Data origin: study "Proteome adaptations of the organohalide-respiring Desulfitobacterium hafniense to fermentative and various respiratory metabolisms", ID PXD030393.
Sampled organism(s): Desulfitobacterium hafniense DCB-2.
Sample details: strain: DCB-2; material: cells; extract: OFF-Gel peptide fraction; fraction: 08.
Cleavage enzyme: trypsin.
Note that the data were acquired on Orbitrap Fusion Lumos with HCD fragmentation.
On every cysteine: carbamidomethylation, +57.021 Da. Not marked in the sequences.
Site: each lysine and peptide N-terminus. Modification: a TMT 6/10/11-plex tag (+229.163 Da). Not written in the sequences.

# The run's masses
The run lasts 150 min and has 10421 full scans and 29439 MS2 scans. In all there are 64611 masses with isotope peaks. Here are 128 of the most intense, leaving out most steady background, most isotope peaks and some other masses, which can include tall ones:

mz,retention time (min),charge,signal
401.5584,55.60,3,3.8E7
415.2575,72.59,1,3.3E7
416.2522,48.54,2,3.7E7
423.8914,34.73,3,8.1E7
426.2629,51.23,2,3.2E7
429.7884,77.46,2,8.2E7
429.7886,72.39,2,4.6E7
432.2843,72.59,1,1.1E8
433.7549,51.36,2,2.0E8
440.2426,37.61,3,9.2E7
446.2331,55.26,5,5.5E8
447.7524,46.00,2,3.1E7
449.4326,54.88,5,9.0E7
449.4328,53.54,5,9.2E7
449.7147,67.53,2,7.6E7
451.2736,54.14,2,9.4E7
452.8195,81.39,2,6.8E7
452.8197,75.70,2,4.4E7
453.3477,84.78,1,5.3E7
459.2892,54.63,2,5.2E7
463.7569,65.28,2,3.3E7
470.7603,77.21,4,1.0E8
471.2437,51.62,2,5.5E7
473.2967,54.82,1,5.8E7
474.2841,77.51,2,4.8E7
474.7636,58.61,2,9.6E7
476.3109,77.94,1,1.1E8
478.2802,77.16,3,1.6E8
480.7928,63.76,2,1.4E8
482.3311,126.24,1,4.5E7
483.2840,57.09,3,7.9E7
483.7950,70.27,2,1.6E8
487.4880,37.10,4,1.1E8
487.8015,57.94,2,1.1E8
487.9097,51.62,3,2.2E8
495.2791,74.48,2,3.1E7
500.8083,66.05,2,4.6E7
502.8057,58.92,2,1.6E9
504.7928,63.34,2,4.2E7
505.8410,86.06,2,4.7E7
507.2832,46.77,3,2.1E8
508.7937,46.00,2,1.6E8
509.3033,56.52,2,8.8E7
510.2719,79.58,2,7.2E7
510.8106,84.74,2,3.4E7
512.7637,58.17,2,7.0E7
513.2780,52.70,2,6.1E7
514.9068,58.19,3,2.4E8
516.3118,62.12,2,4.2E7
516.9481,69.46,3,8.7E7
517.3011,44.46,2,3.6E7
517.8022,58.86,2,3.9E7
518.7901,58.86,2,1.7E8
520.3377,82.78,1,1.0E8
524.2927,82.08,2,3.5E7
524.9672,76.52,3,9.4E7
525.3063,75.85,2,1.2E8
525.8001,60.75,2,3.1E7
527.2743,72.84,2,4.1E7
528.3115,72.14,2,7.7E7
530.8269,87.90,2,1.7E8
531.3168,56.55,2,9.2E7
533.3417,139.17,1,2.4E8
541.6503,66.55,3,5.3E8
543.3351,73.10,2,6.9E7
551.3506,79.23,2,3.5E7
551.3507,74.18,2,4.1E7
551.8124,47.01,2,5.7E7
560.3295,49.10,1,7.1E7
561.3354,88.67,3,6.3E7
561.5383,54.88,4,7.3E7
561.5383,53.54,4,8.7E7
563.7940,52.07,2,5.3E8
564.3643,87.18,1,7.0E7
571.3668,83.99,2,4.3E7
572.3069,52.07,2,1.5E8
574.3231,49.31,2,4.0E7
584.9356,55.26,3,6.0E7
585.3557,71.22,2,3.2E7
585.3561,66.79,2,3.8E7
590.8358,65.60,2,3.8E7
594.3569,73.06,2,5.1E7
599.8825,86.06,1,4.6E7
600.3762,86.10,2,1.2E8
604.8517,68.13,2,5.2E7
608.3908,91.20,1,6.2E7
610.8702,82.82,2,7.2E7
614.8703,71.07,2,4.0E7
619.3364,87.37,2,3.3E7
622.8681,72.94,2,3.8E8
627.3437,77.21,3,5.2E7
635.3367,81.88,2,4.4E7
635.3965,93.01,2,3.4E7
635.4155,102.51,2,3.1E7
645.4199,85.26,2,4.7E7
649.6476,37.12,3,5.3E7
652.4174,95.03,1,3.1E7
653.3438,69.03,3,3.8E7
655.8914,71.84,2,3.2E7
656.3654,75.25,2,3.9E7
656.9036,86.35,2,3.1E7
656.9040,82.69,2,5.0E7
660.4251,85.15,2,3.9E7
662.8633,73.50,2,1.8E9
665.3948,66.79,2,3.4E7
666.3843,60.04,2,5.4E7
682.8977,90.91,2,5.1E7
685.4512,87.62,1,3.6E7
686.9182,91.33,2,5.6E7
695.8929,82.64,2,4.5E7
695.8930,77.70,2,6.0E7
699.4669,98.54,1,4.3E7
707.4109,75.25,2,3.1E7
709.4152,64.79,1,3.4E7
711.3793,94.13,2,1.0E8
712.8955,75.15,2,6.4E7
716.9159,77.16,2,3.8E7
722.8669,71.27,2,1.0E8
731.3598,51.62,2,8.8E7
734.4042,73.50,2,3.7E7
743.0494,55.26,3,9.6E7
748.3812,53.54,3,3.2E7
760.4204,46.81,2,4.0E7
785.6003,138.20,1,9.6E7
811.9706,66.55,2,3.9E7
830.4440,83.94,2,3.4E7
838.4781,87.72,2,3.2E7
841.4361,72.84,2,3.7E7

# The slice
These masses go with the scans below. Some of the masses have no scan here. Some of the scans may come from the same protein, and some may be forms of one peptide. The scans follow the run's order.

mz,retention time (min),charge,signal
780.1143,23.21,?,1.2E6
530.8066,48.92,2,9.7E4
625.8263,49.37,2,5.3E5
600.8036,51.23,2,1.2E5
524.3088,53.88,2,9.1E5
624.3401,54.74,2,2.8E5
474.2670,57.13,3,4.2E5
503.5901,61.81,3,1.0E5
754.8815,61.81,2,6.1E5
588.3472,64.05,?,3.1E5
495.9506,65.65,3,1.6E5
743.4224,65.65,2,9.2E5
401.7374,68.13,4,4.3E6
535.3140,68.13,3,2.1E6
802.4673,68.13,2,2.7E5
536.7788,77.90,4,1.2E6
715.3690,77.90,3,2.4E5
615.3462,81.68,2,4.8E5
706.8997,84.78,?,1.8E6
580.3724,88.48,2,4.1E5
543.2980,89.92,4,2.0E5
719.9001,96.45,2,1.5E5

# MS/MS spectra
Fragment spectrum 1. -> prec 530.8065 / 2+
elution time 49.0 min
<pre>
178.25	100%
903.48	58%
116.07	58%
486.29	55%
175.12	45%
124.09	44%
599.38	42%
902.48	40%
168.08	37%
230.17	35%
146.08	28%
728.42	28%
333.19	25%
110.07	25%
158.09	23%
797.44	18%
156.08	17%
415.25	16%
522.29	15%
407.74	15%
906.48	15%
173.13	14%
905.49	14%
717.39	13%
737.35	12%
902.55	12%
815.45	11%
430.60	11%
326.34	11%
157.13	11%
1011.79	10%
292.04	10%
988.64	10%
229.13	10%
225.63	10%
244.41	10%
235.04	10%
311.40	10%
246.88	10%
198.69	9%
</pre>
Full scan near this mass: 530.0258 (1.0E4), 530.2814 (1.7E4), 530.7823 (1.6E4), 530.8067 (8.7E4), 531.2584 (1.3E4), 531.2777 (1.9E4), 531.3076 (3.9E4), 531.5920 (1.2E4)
Assignment: NAAEISAR
Confidence: 80%
Competing matches: another sequence or form (prob. 20%)
From: a variant or close relative of Methyl-accepting chemotaxis sensory transducer (Dhaf_3774, B8FRN0), if the peptide is right
Matched peaks: [(175.12, "y1"), (333.19, "y3"), (717.39, "y7"), (415.25, "b2"), (486.29, "b3"), (728.42, "b5"), (815.45, "b6"), (158.09, "y1-NH3"), (229.13, "y2-NH3"), (797.44, "b6-H2O"), (522.29, "prec-NH3^2"), (230.17, "cleaved tag")]

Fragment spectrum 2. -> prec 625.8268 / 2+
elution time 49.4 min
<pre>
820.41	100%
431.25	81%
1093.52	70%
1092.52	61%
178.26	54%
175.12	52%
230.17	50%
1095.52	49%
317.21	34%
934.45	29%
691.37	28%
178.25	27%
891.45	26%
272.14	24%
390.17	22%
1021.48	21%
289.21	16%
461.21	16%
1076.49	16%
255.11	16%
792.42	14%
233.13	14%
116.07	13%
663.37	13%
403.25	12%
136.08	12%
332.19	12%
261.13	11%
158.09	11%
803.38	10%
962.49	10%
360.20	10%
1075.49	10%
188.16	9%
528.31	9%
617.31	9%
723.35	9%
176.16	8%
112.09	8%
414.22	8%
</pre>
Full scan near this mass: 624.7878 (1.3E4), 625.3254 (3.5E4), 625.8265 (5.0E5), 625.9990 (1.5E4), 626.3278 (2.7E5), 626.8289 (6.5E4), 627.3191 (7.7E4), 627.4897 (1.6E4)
Assignment: SNPYEAANR
Confidence: 99%
Competing matches: none
From: RNA polymerase, sigma 28 subunit, FliA/WhiG (Dhaf_4127, B8FTP4)
Matched peaks: [(175.12, "y1"), (360.20, "y3"), (723.35, "y6"), (934.45, "y8"), (317.21, "b1"), (431.25, "b2"), (528.31, "b3"), (691.37, "b4"), (820.41, "b5"), (891.45, "b6"), (962.49, "b7"), (158.09, "y1-NH3"), (272.14, "y2-NH3"), (803.38, "b5-NH3"), (289.21, "a1"), (403.25, "a2"), (663.37, "a4"), (792.42, "a5"), (617.31, "prec-NH3^2"), (233.13, "int PY-CO"), (261.13, "int PY"), (390.17, "int PYE"), (461.21, "int PYEA"), (112.09, "imm R-NH3"), (136.08, "imm Y"), (230.17, "cleaved tag")]

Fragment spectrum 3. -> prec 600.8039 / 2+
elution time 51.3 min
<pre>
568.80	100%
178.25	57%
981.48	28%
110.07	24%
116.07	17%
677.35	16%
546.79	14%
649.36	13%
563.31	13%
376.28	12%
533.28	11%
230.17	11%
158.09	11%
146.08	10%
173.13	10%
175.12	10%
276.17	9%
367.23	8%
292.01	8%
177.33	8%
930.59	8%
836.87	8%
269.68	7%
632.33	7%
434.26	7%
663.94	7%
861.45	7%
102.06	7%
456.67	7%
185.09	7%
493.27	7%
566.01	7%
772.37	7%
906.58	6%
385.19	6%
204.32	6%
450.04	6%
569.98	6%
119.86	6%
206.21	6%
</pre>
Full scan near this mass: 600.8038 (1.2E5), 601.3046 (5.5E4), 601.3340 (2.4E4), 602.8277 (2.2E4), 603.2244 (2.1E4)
Assignment: GFENM[+15.9949]TTR
Confidence: 80%
Competing matches: another sequence or form (prob. 20%)
From: Small acid-soluble spore protein alpha/beta type (Dhaf_3637, B8FQW7), if the peptide is right
Matched peaks: [(175.12, "y1"), (276.17, "y2"), (434.26, "b2"), (563.31, "b3"), (677.35, "b4"), (158.09, "y1-NH3"), (649.36, "a4"), (568.80, "prec-CH4SO^2"), (102.06, "imm E"), (230.17, "cleaved tag")]

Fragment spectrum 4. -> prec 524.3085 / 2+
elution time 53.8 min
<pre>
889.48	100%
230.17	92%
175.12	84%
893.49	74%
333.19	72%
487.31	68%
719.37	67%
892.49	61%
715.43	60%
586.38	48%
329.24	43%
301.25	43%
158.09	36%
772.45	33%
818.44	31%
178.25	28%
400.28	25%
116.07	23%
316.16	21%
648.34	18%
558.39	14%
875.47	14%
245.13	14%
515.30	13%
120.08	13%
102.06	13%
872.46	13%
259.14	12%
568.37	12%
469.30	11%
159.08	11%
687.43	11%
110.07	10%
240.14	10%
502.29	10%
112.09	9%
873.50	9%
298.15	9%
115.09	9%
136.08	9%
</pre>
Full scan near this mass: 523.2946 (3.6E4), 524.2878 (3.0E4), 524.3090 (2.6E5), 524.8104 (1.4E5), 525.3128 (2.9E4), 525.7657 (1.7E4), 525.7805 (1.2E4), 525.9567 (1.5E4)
Assignment: VASVEGTR
Confidence: 99%
Competing matches: none
From: Acriflavin resistance protein (Dhaf_4520, B8FWM3)
Matched peaks: [(175.12, "y1"), (333.19, "y3"), (648.34, "y6"), (719.37, "y7"), (329.24, "b1"), (400.28, "b2"), (487.31, "b3"), (586.38, "b4"), (715.43, "b5"), (772.45, "b6"), (873.50, "b7"), (158.09, "y1-NH3"), (259.14, "y2-NH3"), (316.16, "y3-NH3"), (469.30, "b3-H2O"), (568.37, "b4-H2O"), (301.25, "a1"), (558.39, "a4"), (687.43, "a5"), (515.30, "prec-H2O^2"), (159.08, "int AS"), (102.06, "imm E"), (112.09, "imm R-NH3"), (230.17, "cleaved tag")]

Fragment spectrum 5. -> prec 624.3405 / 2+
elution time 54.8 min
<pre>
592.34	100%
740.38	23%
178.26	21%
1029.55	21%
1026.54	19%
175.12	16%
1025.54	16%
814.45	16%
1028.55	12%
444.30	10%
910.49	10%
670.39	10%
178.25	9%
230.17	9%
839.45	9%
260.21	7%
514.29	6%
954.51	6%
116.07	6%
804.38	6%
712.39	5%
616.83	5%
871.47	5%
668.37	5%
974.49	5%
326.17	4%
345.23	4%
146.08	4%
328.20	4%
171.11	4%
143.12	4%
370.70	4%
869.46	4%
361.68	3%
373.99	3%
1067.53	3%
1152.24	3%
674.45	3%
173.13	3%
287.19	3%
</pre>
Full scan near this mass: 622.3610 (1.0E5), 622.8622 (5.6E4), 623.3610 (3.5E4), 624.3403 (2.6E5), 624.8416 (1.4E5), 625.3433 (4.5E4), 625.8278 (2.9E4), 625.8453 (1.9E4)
Assignment: GM[+15.9949]GSPEVAVR
Confidence: 99%
Competing matches: none
From: Phosphoenolpyruvate synthase (Dhaf_4240, B8FUH7)
Matched peaks: [(175.12, "y1"), (345.23, "y3"), (444.30, "y4"), (670.39, "y6"), (814.45, "y8"), (287.19, "b1"), (804.38, "b6"), (974.49, "b8"), (328.20, "y3-NH3"), (514.29, "b4-CH4SO"), (740.38, "b6-CH4SO"), (839.45, "b7-CH4SO"), (910.49, "b8-CH4SO"), (592.34, "prec-CH4SO^2"), (326.17, "int PEV"), (230.17, "cleaved tag")]

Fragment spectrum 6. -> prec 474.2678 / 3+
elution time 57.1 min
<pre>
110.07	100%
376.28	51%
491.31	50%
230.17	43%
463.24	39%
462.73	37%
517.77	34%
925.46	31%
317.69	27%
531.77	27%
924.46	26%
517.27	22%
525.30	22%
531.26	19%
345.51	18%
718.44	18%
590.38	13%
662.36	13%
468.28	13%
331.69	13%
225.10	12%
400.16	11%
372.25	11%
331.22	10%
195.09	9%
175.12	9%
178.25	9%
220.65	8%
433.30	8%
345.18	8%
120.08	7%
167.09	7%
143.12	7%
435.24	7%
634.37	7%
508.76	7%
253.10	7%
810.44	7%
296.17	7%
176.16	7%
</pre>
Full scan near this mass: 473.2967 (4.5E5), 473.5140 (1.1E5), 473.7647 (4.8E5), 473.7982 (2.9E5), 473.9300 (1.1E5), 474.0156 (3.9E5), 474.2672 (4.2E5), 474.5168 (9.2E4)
Assignment: AALTEDRPYR
Confidence: 55%
Competing matches: another sequence or form (prob. 45%)
From: Metal dependent phosphohydrolase (Dhaf_4392, B8FVJ5), if the peptide is right
Matched peaks: [(175.12, "y1"), (435.24, "y3"), (296.17, "y4^2"), (372.25, "b2"), (230.17, "cleaved tag")]

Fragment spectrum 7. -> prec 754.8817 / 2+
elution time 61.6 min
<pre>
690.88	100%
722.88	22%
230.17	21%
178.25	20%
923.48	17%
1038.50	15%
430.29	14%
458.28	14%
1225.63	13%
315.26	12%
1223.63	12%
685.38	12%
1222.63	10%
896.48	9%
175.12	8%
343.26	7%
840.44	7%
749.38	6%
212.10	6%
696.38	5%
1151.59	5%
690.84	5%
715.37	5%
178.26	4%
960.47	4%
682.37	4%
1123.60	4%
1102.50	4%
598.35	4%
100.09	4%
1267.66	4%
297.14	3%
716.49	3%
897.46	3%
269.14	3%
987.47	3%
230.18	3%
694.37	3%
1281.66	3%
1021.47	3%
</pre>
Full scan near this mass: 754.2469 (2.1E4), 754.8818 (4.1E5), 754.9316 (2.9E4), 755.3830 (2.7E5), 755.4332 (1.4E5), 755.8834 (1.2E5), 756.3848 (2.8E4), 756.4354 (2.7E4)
Assignment: IDM[+15.9949]GSPNINM[+15.9949]R
Confidence: 99%
Competing matches: none
From: Glutamine--tRNA ligase (glnS, B8G0E0)
Matched peaks: [(175.12, "y1"), (343.26, "b1"), (458.28, "b2"), (749.38, "b5"), (960.47, "b7"), (696.38, "y6-CH4SO"), (840.44, "y8-CH4SO"), (987.47, "y9-CH4SO"), (1102.50, "y10-CH4SO"), (598.35, "b4-CH4SO"), (685.38, "b5-CH4SO"), (896.48, "b7-CH4SO"), (1123.60, "b9-CH4SO"), (315.26, "a1"), (430.29, "a2"), (722.88, "prec-CH4SO^2"), (230.17, "cleaved tag")]

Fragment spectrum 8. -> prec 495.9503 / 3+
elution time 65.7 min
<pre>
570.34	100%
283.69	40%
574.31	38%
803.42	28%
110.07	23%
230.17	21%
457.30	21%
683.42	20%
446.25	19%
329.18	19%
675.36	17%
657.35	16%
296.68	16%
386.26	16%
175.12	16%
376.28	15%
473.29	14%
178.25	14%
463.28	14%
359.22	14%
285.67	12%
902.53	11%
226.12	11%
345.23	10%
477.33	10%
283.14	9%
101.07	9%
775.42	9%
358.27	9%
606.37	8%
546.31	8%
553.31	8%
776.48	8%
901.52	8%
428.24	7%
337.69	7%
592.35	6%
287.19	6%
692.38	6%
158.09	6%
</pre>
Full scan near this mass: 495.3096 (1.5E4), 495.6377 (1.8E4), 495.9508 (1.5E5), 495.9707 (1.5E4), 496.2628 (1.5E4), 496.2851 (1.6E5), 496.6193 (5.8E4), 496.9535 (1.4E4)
Assignment: ESQTQLPQGIR
Confidence: 99%
Competing matches: none
From: Histidine biosynthesis bifunctional protein HisIE (hisI, B8FP25)
Matched peaks: [(175.12, "y1"), (345.23, "y3"), (473.29, "y4"), (570.34, "y5"), (285.67, "y5^2"), (683.42, "y6"), (359.22, "b1"), (446.25, "b2"), (574.31, "b3"), (675.36, "b4"), (803.42, "b5"), (158.09, "y1-NH3"), (553.31, "y5-NH3"), (428.24, "b2-H2O"), (657.35, "b4-H2O"), (546.31, "a3"), (775.42, "a5"), (226.12, "int PQ"), (283.14, "int PQG"), (101.07, "imm Q"), (230.17, "cleaved tag")]

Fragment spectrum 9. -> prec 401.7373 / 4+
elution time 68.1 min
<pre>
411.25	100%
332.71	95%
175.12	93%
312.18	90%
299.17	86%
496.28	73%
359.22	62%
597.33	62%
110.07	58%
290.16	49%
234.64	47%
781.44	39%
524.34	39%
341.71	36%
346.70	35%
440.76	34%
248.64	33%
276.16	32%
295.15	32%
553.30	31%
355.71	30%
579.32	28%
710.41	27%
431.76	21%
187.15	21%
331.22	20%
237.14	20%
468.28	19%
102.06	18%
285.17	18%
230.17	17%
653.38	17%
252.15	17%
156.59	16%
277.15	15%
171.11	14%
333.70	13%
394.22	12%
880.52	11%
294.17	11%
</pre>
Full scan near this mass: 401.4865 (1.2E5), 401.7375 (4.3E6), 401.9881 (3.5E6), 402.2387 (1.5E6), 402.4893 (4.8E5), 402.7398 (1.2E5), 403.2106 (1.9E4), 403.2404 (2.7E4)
Assignment: EHTLLGAEIVHR
Confidence: 99%
Competing matches: none
From: Metal dependent phosphohydrolase (Dhaf_4392, B8FVJ5)
Matched peaks: [(175.12, "y1"), (312.18, "y2"), (156.59, "y2^2"), (411.25, "y3"), (524.34, "y4"), (653.38, "y5"), (781.44, "y7"), (359.22, "b1"), (496.28, "b2"), (248.64, "b2^2"), (597.33, "b3"), (299.17, "b3^2"), (710.41, "b4"), (355.71, "b4^2"), (880.52, "b6"), (440.76, "b6^2"), (294.17, "y2-H2O"), (295.15, "y2-NH3"), (394.22, "y3-NH3"), (579.32, "b3-H2O"), (290.16, "b3-H2O^2"), (346.70, "b4-H2O^2"), (431.76, "b6-H2O^2"), (331.22, "a1"), (468.28, "a2"), (171.11, "int LG"), (237.14, "int VH"), (102.06, "imm E"), (110.07, "imm H"), (230.17, "cleaved tag")]

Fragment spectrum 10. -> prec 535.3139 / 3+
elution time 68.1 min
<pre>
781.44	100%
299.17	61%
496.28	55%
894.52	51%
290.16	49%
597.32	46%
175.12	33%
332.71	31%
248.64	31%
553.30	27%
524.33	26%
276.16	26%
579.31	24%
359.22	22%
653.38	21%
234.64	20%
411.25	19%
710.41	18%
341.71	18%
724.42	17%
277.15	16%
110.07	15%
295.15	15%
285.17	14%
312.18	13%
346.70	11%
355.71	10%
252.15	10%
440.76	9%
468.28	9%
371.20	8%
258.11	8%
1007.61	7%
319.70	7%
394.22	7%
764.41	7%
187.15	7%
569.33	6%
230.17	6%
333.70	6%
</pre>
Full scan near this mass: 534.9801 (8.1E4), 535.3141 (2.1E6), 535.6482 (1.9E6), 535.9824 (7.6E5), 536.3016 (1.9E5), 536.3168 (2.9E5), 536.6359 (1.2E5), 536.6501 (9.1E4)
The same neutral mass as scan 9, in a different charge state and at about the same time. The peaks in common include scan 9's b4^2, b6^2, y1, y2, y3, y4, y5 and y7.
Assignment: EHTLLGAEIVHR
Confidence: 99%
Competing matches: none
From: Metal dependent phosphohydrolase (Dhaf_4392, B8FVJ5)
Matched peaks: [(175.12, "y1"), (312.18, "y2"), (411.25, "y3"), (524.33, "y4"), (653.38, "y5"), (724.42, "y6"), (781.44, "y7"), (894.52, "y8"), (1007.61, "y9"), (359.22, "b1"), (496.28, "b2"), (248.64, "b2^2"), (597.32, "b3"), (299.17, "b3^2"), (710.41, "b4"), (355.71, "b4^2"), (440.76, "b6^2"), (295.15, "y2-NH3"), (394.22, "y3-NH3"), (764.41, "y7-NH3"), (579.31, "b3-H2O"), (290.16, "b3-H2O^2"), (346.70, "b4-H2O^2"), (468.28, "a2"), (569.33, "a3"), (258.11, "int GAE"), (371.20, "int LGAE"), (110.07, "imm H"), (230.17, "cleaved tag")]

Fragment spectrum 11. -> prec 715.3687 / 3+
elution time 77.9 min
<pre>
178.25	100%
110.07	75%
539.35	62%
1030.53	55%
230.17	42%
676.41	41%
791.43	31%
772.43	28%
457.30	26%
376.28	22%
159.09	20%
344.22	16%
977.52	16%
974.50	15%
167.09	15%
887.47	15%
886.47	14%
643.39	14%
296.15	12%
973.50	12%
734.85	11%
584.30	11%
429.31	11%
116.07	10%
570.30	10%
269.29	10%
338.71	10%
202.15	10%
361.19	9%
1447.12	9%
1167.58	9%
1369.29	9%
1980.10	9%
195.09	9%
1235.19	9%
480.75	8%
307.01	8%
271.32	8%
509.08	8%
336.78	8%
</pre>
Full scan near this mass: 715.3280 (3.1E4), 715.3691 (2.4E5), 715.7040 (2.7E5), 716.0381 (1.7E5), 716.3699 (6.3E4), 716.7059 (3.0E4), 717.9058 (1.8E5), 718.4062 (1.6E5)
Assignment: NLWENSGHWDHYK
Confidence: 99%
Competing matches: none
From: Threonine--tRNA ligase (thrS, B8FZH0)
Matched peaks: [(376.28, "y1"), (539.35, "y2"), (676.41, "y3"), (338.71, "y3^2"), (791.43, "y4"), (977.52, "y5"), (344.22, "b1"), (457.30, "b2"), (643.39, "b3"), (772.43, "b4"), (886.47, "b5"), (973.50, "b6"), (1030.53, "b7"), (1167.58, "b8"), (584.30, "b8^2"), (734.85, "b10^2"), (480.75, "y5-NH3^2"), (429.31, "a2"), (167.09, "int GH-CO"), (195.09, "int GH"), (110.07, "imm H"), (159.09, "imm W"), (230.17, "cleaved tag"), (887.47, "b5+i")]

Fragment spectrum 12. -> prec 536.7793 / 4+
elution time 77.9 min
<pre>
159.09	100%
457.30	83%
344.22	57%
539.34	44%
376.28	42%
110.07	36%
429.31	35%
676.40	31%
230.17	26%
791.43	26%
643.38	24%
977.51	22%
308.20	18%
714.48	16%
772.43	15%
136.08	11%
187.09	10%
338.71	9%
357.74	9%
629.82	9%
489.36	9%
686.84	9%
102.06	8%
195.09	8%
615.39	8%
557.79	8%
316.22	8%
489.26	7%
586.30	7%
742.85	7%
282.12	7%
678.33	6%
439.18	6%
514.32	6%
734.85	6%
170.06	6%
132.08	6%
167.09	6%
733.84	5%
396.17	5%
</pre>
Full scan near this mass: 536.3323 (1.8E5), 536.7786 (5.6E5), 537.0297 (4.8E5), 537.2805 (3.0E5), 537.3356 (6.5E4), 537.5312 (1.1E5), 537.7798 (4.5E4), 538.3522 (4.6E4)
The same neutral mass as scan 11, at another charge and at about the same time. Shared peaks include scan 11's b4, b10^2, y1, y2, y3, y3^2, y4 and y5.
Assignment: NLWENSGHWDHYK
Confidence: 99%
Competing matches: none
From: Threonine--tRNA ligase (thrS, B8FZH0)
Matched peaks: [(376.28, "y1"), (539.34, "y2"), (676.40, "y3"), (338.71, "y3^2"), (791.43, "y4"), (977.51, "y5"), (489.26, "y5^2"), (557.79, "y6^2"), (586.30, "y7^2"), (629.82, "y8^2"), (686.84, "y9^2"), (344.22, "b1"), (457.30, "b2"), (643.38, "b3"), (772.43, "b4"), (734.85, "b10^2"), (678.33, "y9-NH3^2"), (742.85, "y10-NH3^2"), (316.22, "a1"), (429.31, "a2"), (615.39, "a3"), (167.09, "int GH-CO"), (195.09, "int GH"), (282.12, "int SGH"), (396.17, "int NSGH"), (439.18, "int HWD"), (102.06, "imm E"), (110.07, "imm H"), (136.08, "imm Y"), (159.09, "imm W"), (230.17, "cleaved tag")]

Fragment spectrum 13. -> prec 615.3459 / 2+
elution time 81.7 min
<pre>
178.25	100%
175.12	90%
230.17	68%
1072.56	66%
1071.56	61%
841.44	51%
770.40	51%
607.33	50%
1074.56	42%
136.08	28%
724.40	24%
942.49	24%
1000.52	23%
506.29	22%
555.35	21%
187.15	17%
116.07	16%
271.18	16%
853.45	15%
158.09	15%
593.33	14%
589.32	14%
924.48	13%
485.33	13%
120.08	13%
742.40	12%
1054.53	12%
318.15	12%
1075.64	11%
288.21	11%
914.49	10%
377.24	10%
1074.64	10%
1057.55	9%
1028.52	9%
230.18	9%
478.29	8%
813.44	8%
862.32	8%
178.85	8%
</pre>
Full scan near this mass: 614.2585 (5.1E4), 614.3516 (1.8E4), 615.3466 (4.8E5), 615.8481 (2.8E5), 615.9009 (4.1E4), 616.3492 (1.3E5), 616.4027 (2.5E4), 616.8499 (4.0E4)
Assignment: FETYATLR
Confidence: 99%
Competing matches: none
From: RNA polymerase, sigma 28 subunit, FliA/WhiG (Dhaf_4127, B8FTP4)
Matched peaks: [(175.12, "y1"), (288.21, "y2"), (724.40, "y6"), (853.45, "y7"), (377.24, "b1"), (506.29, "b2"), (607.33, "b3"), (770.40, "b4"), (841.44, "b5"), (942.49, "b6"), (158.09, "y1-NH3"), (271.18, "y2-NH3"), (589.32, "b3-H2O"), (924.48, "b6-H2O"), (478.29, "a2"), (742.40, "a4"), (813.44, "a5"), (914.49, "a6"), (120.08, "imm F"), (136.08, "imm Y"), (230.17, "cleaved tag")]

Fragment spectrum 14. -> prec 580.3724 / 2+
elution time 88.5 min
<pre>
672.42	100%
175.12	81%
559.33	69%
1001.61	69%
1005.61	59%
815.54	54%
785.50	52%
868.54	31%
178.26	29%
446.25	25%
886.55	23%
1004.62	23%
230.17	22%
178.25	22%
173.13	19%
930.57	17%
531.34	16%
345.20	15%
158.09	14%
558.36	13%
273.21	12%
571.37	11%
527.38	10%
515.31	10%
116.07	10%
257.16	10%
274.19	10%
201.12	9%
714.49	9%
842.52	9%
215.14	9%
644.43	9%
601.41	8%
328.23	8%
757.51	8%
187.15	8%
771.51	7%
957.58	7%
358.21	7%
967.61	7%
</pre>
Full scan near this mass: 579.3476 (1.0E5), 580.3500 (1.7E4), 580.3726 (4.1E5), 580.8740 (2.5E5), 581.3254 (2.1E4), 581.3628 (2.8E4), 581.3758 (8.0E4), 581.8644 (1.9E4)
Assignment: DTILLTVR
Confidence: 99%
Competing matches: none
From: Histidine biosynthesis bifunctional protein HisIE (hisI, B8FP25)
Matched peaks: [(175.12, "y1"), (274.19, "y2"), (601.41, "y5"), (714.49, "y6"), (815.54, "y7"), (345.20, "b1"), (446.25, "b2"), (559.33, "b3"), (672.42, "b4"), (785.50, "b5"), (886.55, "b6"), (158.09, "y1-NH3"), (257.16, "y2-NH3"), (358.21, "y3-NH3"), (868.54, "b6-H2O"), (967.61, "b7-H2O"), (531.34, "a3"), (644.43, "a4"), (757.51, "a5"), (571.37, "prec-H2O^2"), (173.13, "int TV-CO"), (187.15, "int TI-CO"), (201.12, "int TV"), (215.14, "int TI"), (328.23, "int TIL"), (230.17, "cleaved tag")]

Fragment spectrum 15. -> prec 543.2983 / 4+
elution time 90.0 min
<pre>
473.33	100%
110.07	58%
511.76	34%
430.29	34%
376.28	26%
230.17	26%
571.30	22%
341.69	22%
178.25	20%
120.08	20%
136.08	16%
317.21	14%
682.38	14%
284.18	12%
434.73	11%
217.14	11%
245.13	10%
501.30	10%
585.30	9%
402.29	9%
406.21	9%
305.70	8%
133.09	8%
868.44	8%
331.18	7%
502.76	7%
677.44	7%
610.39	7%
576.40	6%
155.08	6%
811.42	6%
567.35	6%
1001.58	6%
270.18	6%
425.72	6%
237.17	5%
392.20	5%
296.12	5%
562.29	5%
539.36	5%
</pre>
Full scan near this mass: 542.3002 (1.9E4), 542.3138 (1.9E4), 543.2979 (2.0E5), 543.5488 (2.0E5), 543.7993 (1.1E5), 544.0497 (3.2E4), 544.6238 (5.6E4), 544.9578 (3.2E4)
Assignment: SLHDEGPGFPFFHPK
Confidence: 99%
Competing matches: none
From: Threonine--tRNA ligase (thrS, B8FZH0)
Matched peaks: [(376.28, "y1"), (473.33, "y2"), (237.17, "y2^2"), (610.39, "y3"), (305.70, "y3^2"), (1001.58, "y6"), (501.30, "y6^2"), (317.21, "b1"), (430.29, "b2"), (567.35, "b3"), (284.18, "b3^2"), (682.38, "b4"), (341.69, "b4^2"), (811.42, "b5"), (406.21, "b5^2"), (868.44, "b6"), (434.73, "b6^2"), (511.76, "b8^2"), (585.30, "b9^2"), (425.72, "b6-H2O^2"), (502.76, "b8-H2O^2"), (402.29, "a2"), (539.36, "a3"), (155.08, "int GP"), (217.14, "int FP-CO"), (245.13, "int FP"), (392.20, "int FPF"), (110.07, "imm H"), (120.08, "imm F"), (230.17, "cleaved tag")]

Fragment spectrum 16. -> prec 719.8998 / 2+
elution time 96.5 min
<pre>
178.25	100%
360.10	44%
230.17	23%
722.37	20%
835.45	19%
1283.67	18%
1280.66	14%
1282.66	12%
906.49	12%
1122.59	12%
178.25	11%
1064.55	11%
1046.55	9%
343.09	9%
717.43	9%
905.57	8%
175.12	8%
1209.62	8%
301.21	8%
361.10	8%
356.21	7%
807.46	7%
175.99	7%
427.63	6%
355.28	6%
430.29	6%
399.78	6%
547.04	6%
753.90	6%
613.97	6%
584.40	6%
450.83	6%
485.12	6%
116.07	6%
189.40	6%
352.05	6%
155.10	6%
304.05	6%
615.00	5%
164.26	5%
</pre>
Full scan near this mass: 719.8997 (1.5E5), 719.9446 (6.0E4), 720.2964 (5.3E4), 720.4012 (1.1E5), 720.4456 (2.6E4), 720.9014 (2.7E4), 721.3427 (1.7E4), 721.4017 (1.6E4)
Assignment: SLM[+31.9898]ELAASISR
Confidence: 85%
Competing matches: another sequence or form (prob. 15%)
From: Threonine--tRNA ligase (thrS, B8FZH0)
Matched peaks: [(175.12, "y1"), (717.43, "y7"), (1122.59, "y10"), (430.29, "b2"), (722.37, "b4"), (835.45, "b5"), (906.49, "b6"), (1064.55, "b8"), (1046.55, "b8-H2O"), (807.46, "a5"), (230.17, "cleaved tag")]

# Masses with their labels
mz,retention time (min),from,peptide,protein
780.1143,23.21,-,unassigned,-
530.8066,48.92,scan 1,NAAEISAR (uncertain),"a variant or close relative of Methyl-accepting chemotaxis sensory transducer (B8FRN0), if the peptide is right"
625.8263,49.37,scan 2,SNPYEAANR,"RNA polymerase, sigma 28 subunit, FliA/WhiG (B8FTP4)"
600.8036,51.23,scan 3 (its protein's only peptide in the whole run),GFENM[+15.9949]TTR (uncertain),"Small acid-soluble spore protein alpha/beta type (B8FQW7), if the peptide is right (rests on one peptide)"
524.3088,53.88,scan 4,VASVEGTR,Acriflavin resistance protein (B8FWM3)
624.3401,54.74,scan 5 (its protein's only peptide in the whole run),GM[+15.9949]GSPEVAVR,Phosphoenolpyruvate synthase (B8FUH7) (rests on one peptide)
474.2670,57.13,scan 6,AALTEDRPYR (uncertain),"Metal dependent phosphohydrolase (B8FVJ5), if the peptide is right"
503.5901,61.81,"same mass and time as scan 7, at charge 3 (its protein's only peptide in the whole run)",IDM[+15.9949]GSPNINM[+15.9949]R,glnS (rests on one peptide)
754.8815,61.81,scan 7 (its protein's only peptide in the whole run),IDM[+15.9949]GSPNINM[+15.9949]R,glnS (rests on one peptide)
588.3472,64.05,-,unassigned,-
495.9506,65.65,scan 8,ESQTQLPQGIR,hisI
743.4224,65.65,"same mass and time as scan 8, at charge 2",ESQTQLPQGIR,hisI
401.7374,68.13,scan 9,EHTLLGAEIVHR,Metal dependent phosphohydrolase (B8FVJ5)
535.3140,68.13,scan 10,EHTLLGAEIVHR,Metal dependent phosphohydrolase (B8FVJ5)
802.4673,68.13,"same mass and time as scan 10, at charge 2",EHTLLGAEIVHR,Metal dependent phosphohydrolase (B8FVJ5)
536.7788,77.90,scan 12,NLWENSGHWDHYK,thrS
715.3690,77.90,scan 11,NLWENSGHWDHYK,thrS
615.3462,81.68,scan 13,FETYATLR,"RNA polymerase, sigma 28 subunit, FliA/WhiG (B8FTP4)"
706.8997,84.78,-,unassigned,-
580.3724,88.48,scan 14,DTILLTVR,hisI
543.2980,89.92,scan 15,SLHDEGPGFPFFHPK,thrS
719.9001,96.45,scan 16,SLM[+31.9898]ELAASISR,thrS

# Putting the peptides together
- Scans 2 and 13: 2 peptides of RNA polymerase, sigma 28 subunit, FliA/WhiG (Dhaf_4127, B8FTP4). These scans cover residues 2-10 and 68-75 of its 248 residues.
- Scans 8 and 14: 2 peptides of Histidine biosynthesis bifunctional protein HisIE (hisI, B8FP25). These scans cover residues 8-18 and 90-97 of its 226 residues.
- Scans 11, 12, 15 and 16: 3 peptides of Threonine--tRNA ligase (thrS, B8FZH0). These scans cover residues 20-30, 255-269 and 302-314 of its 639 residues.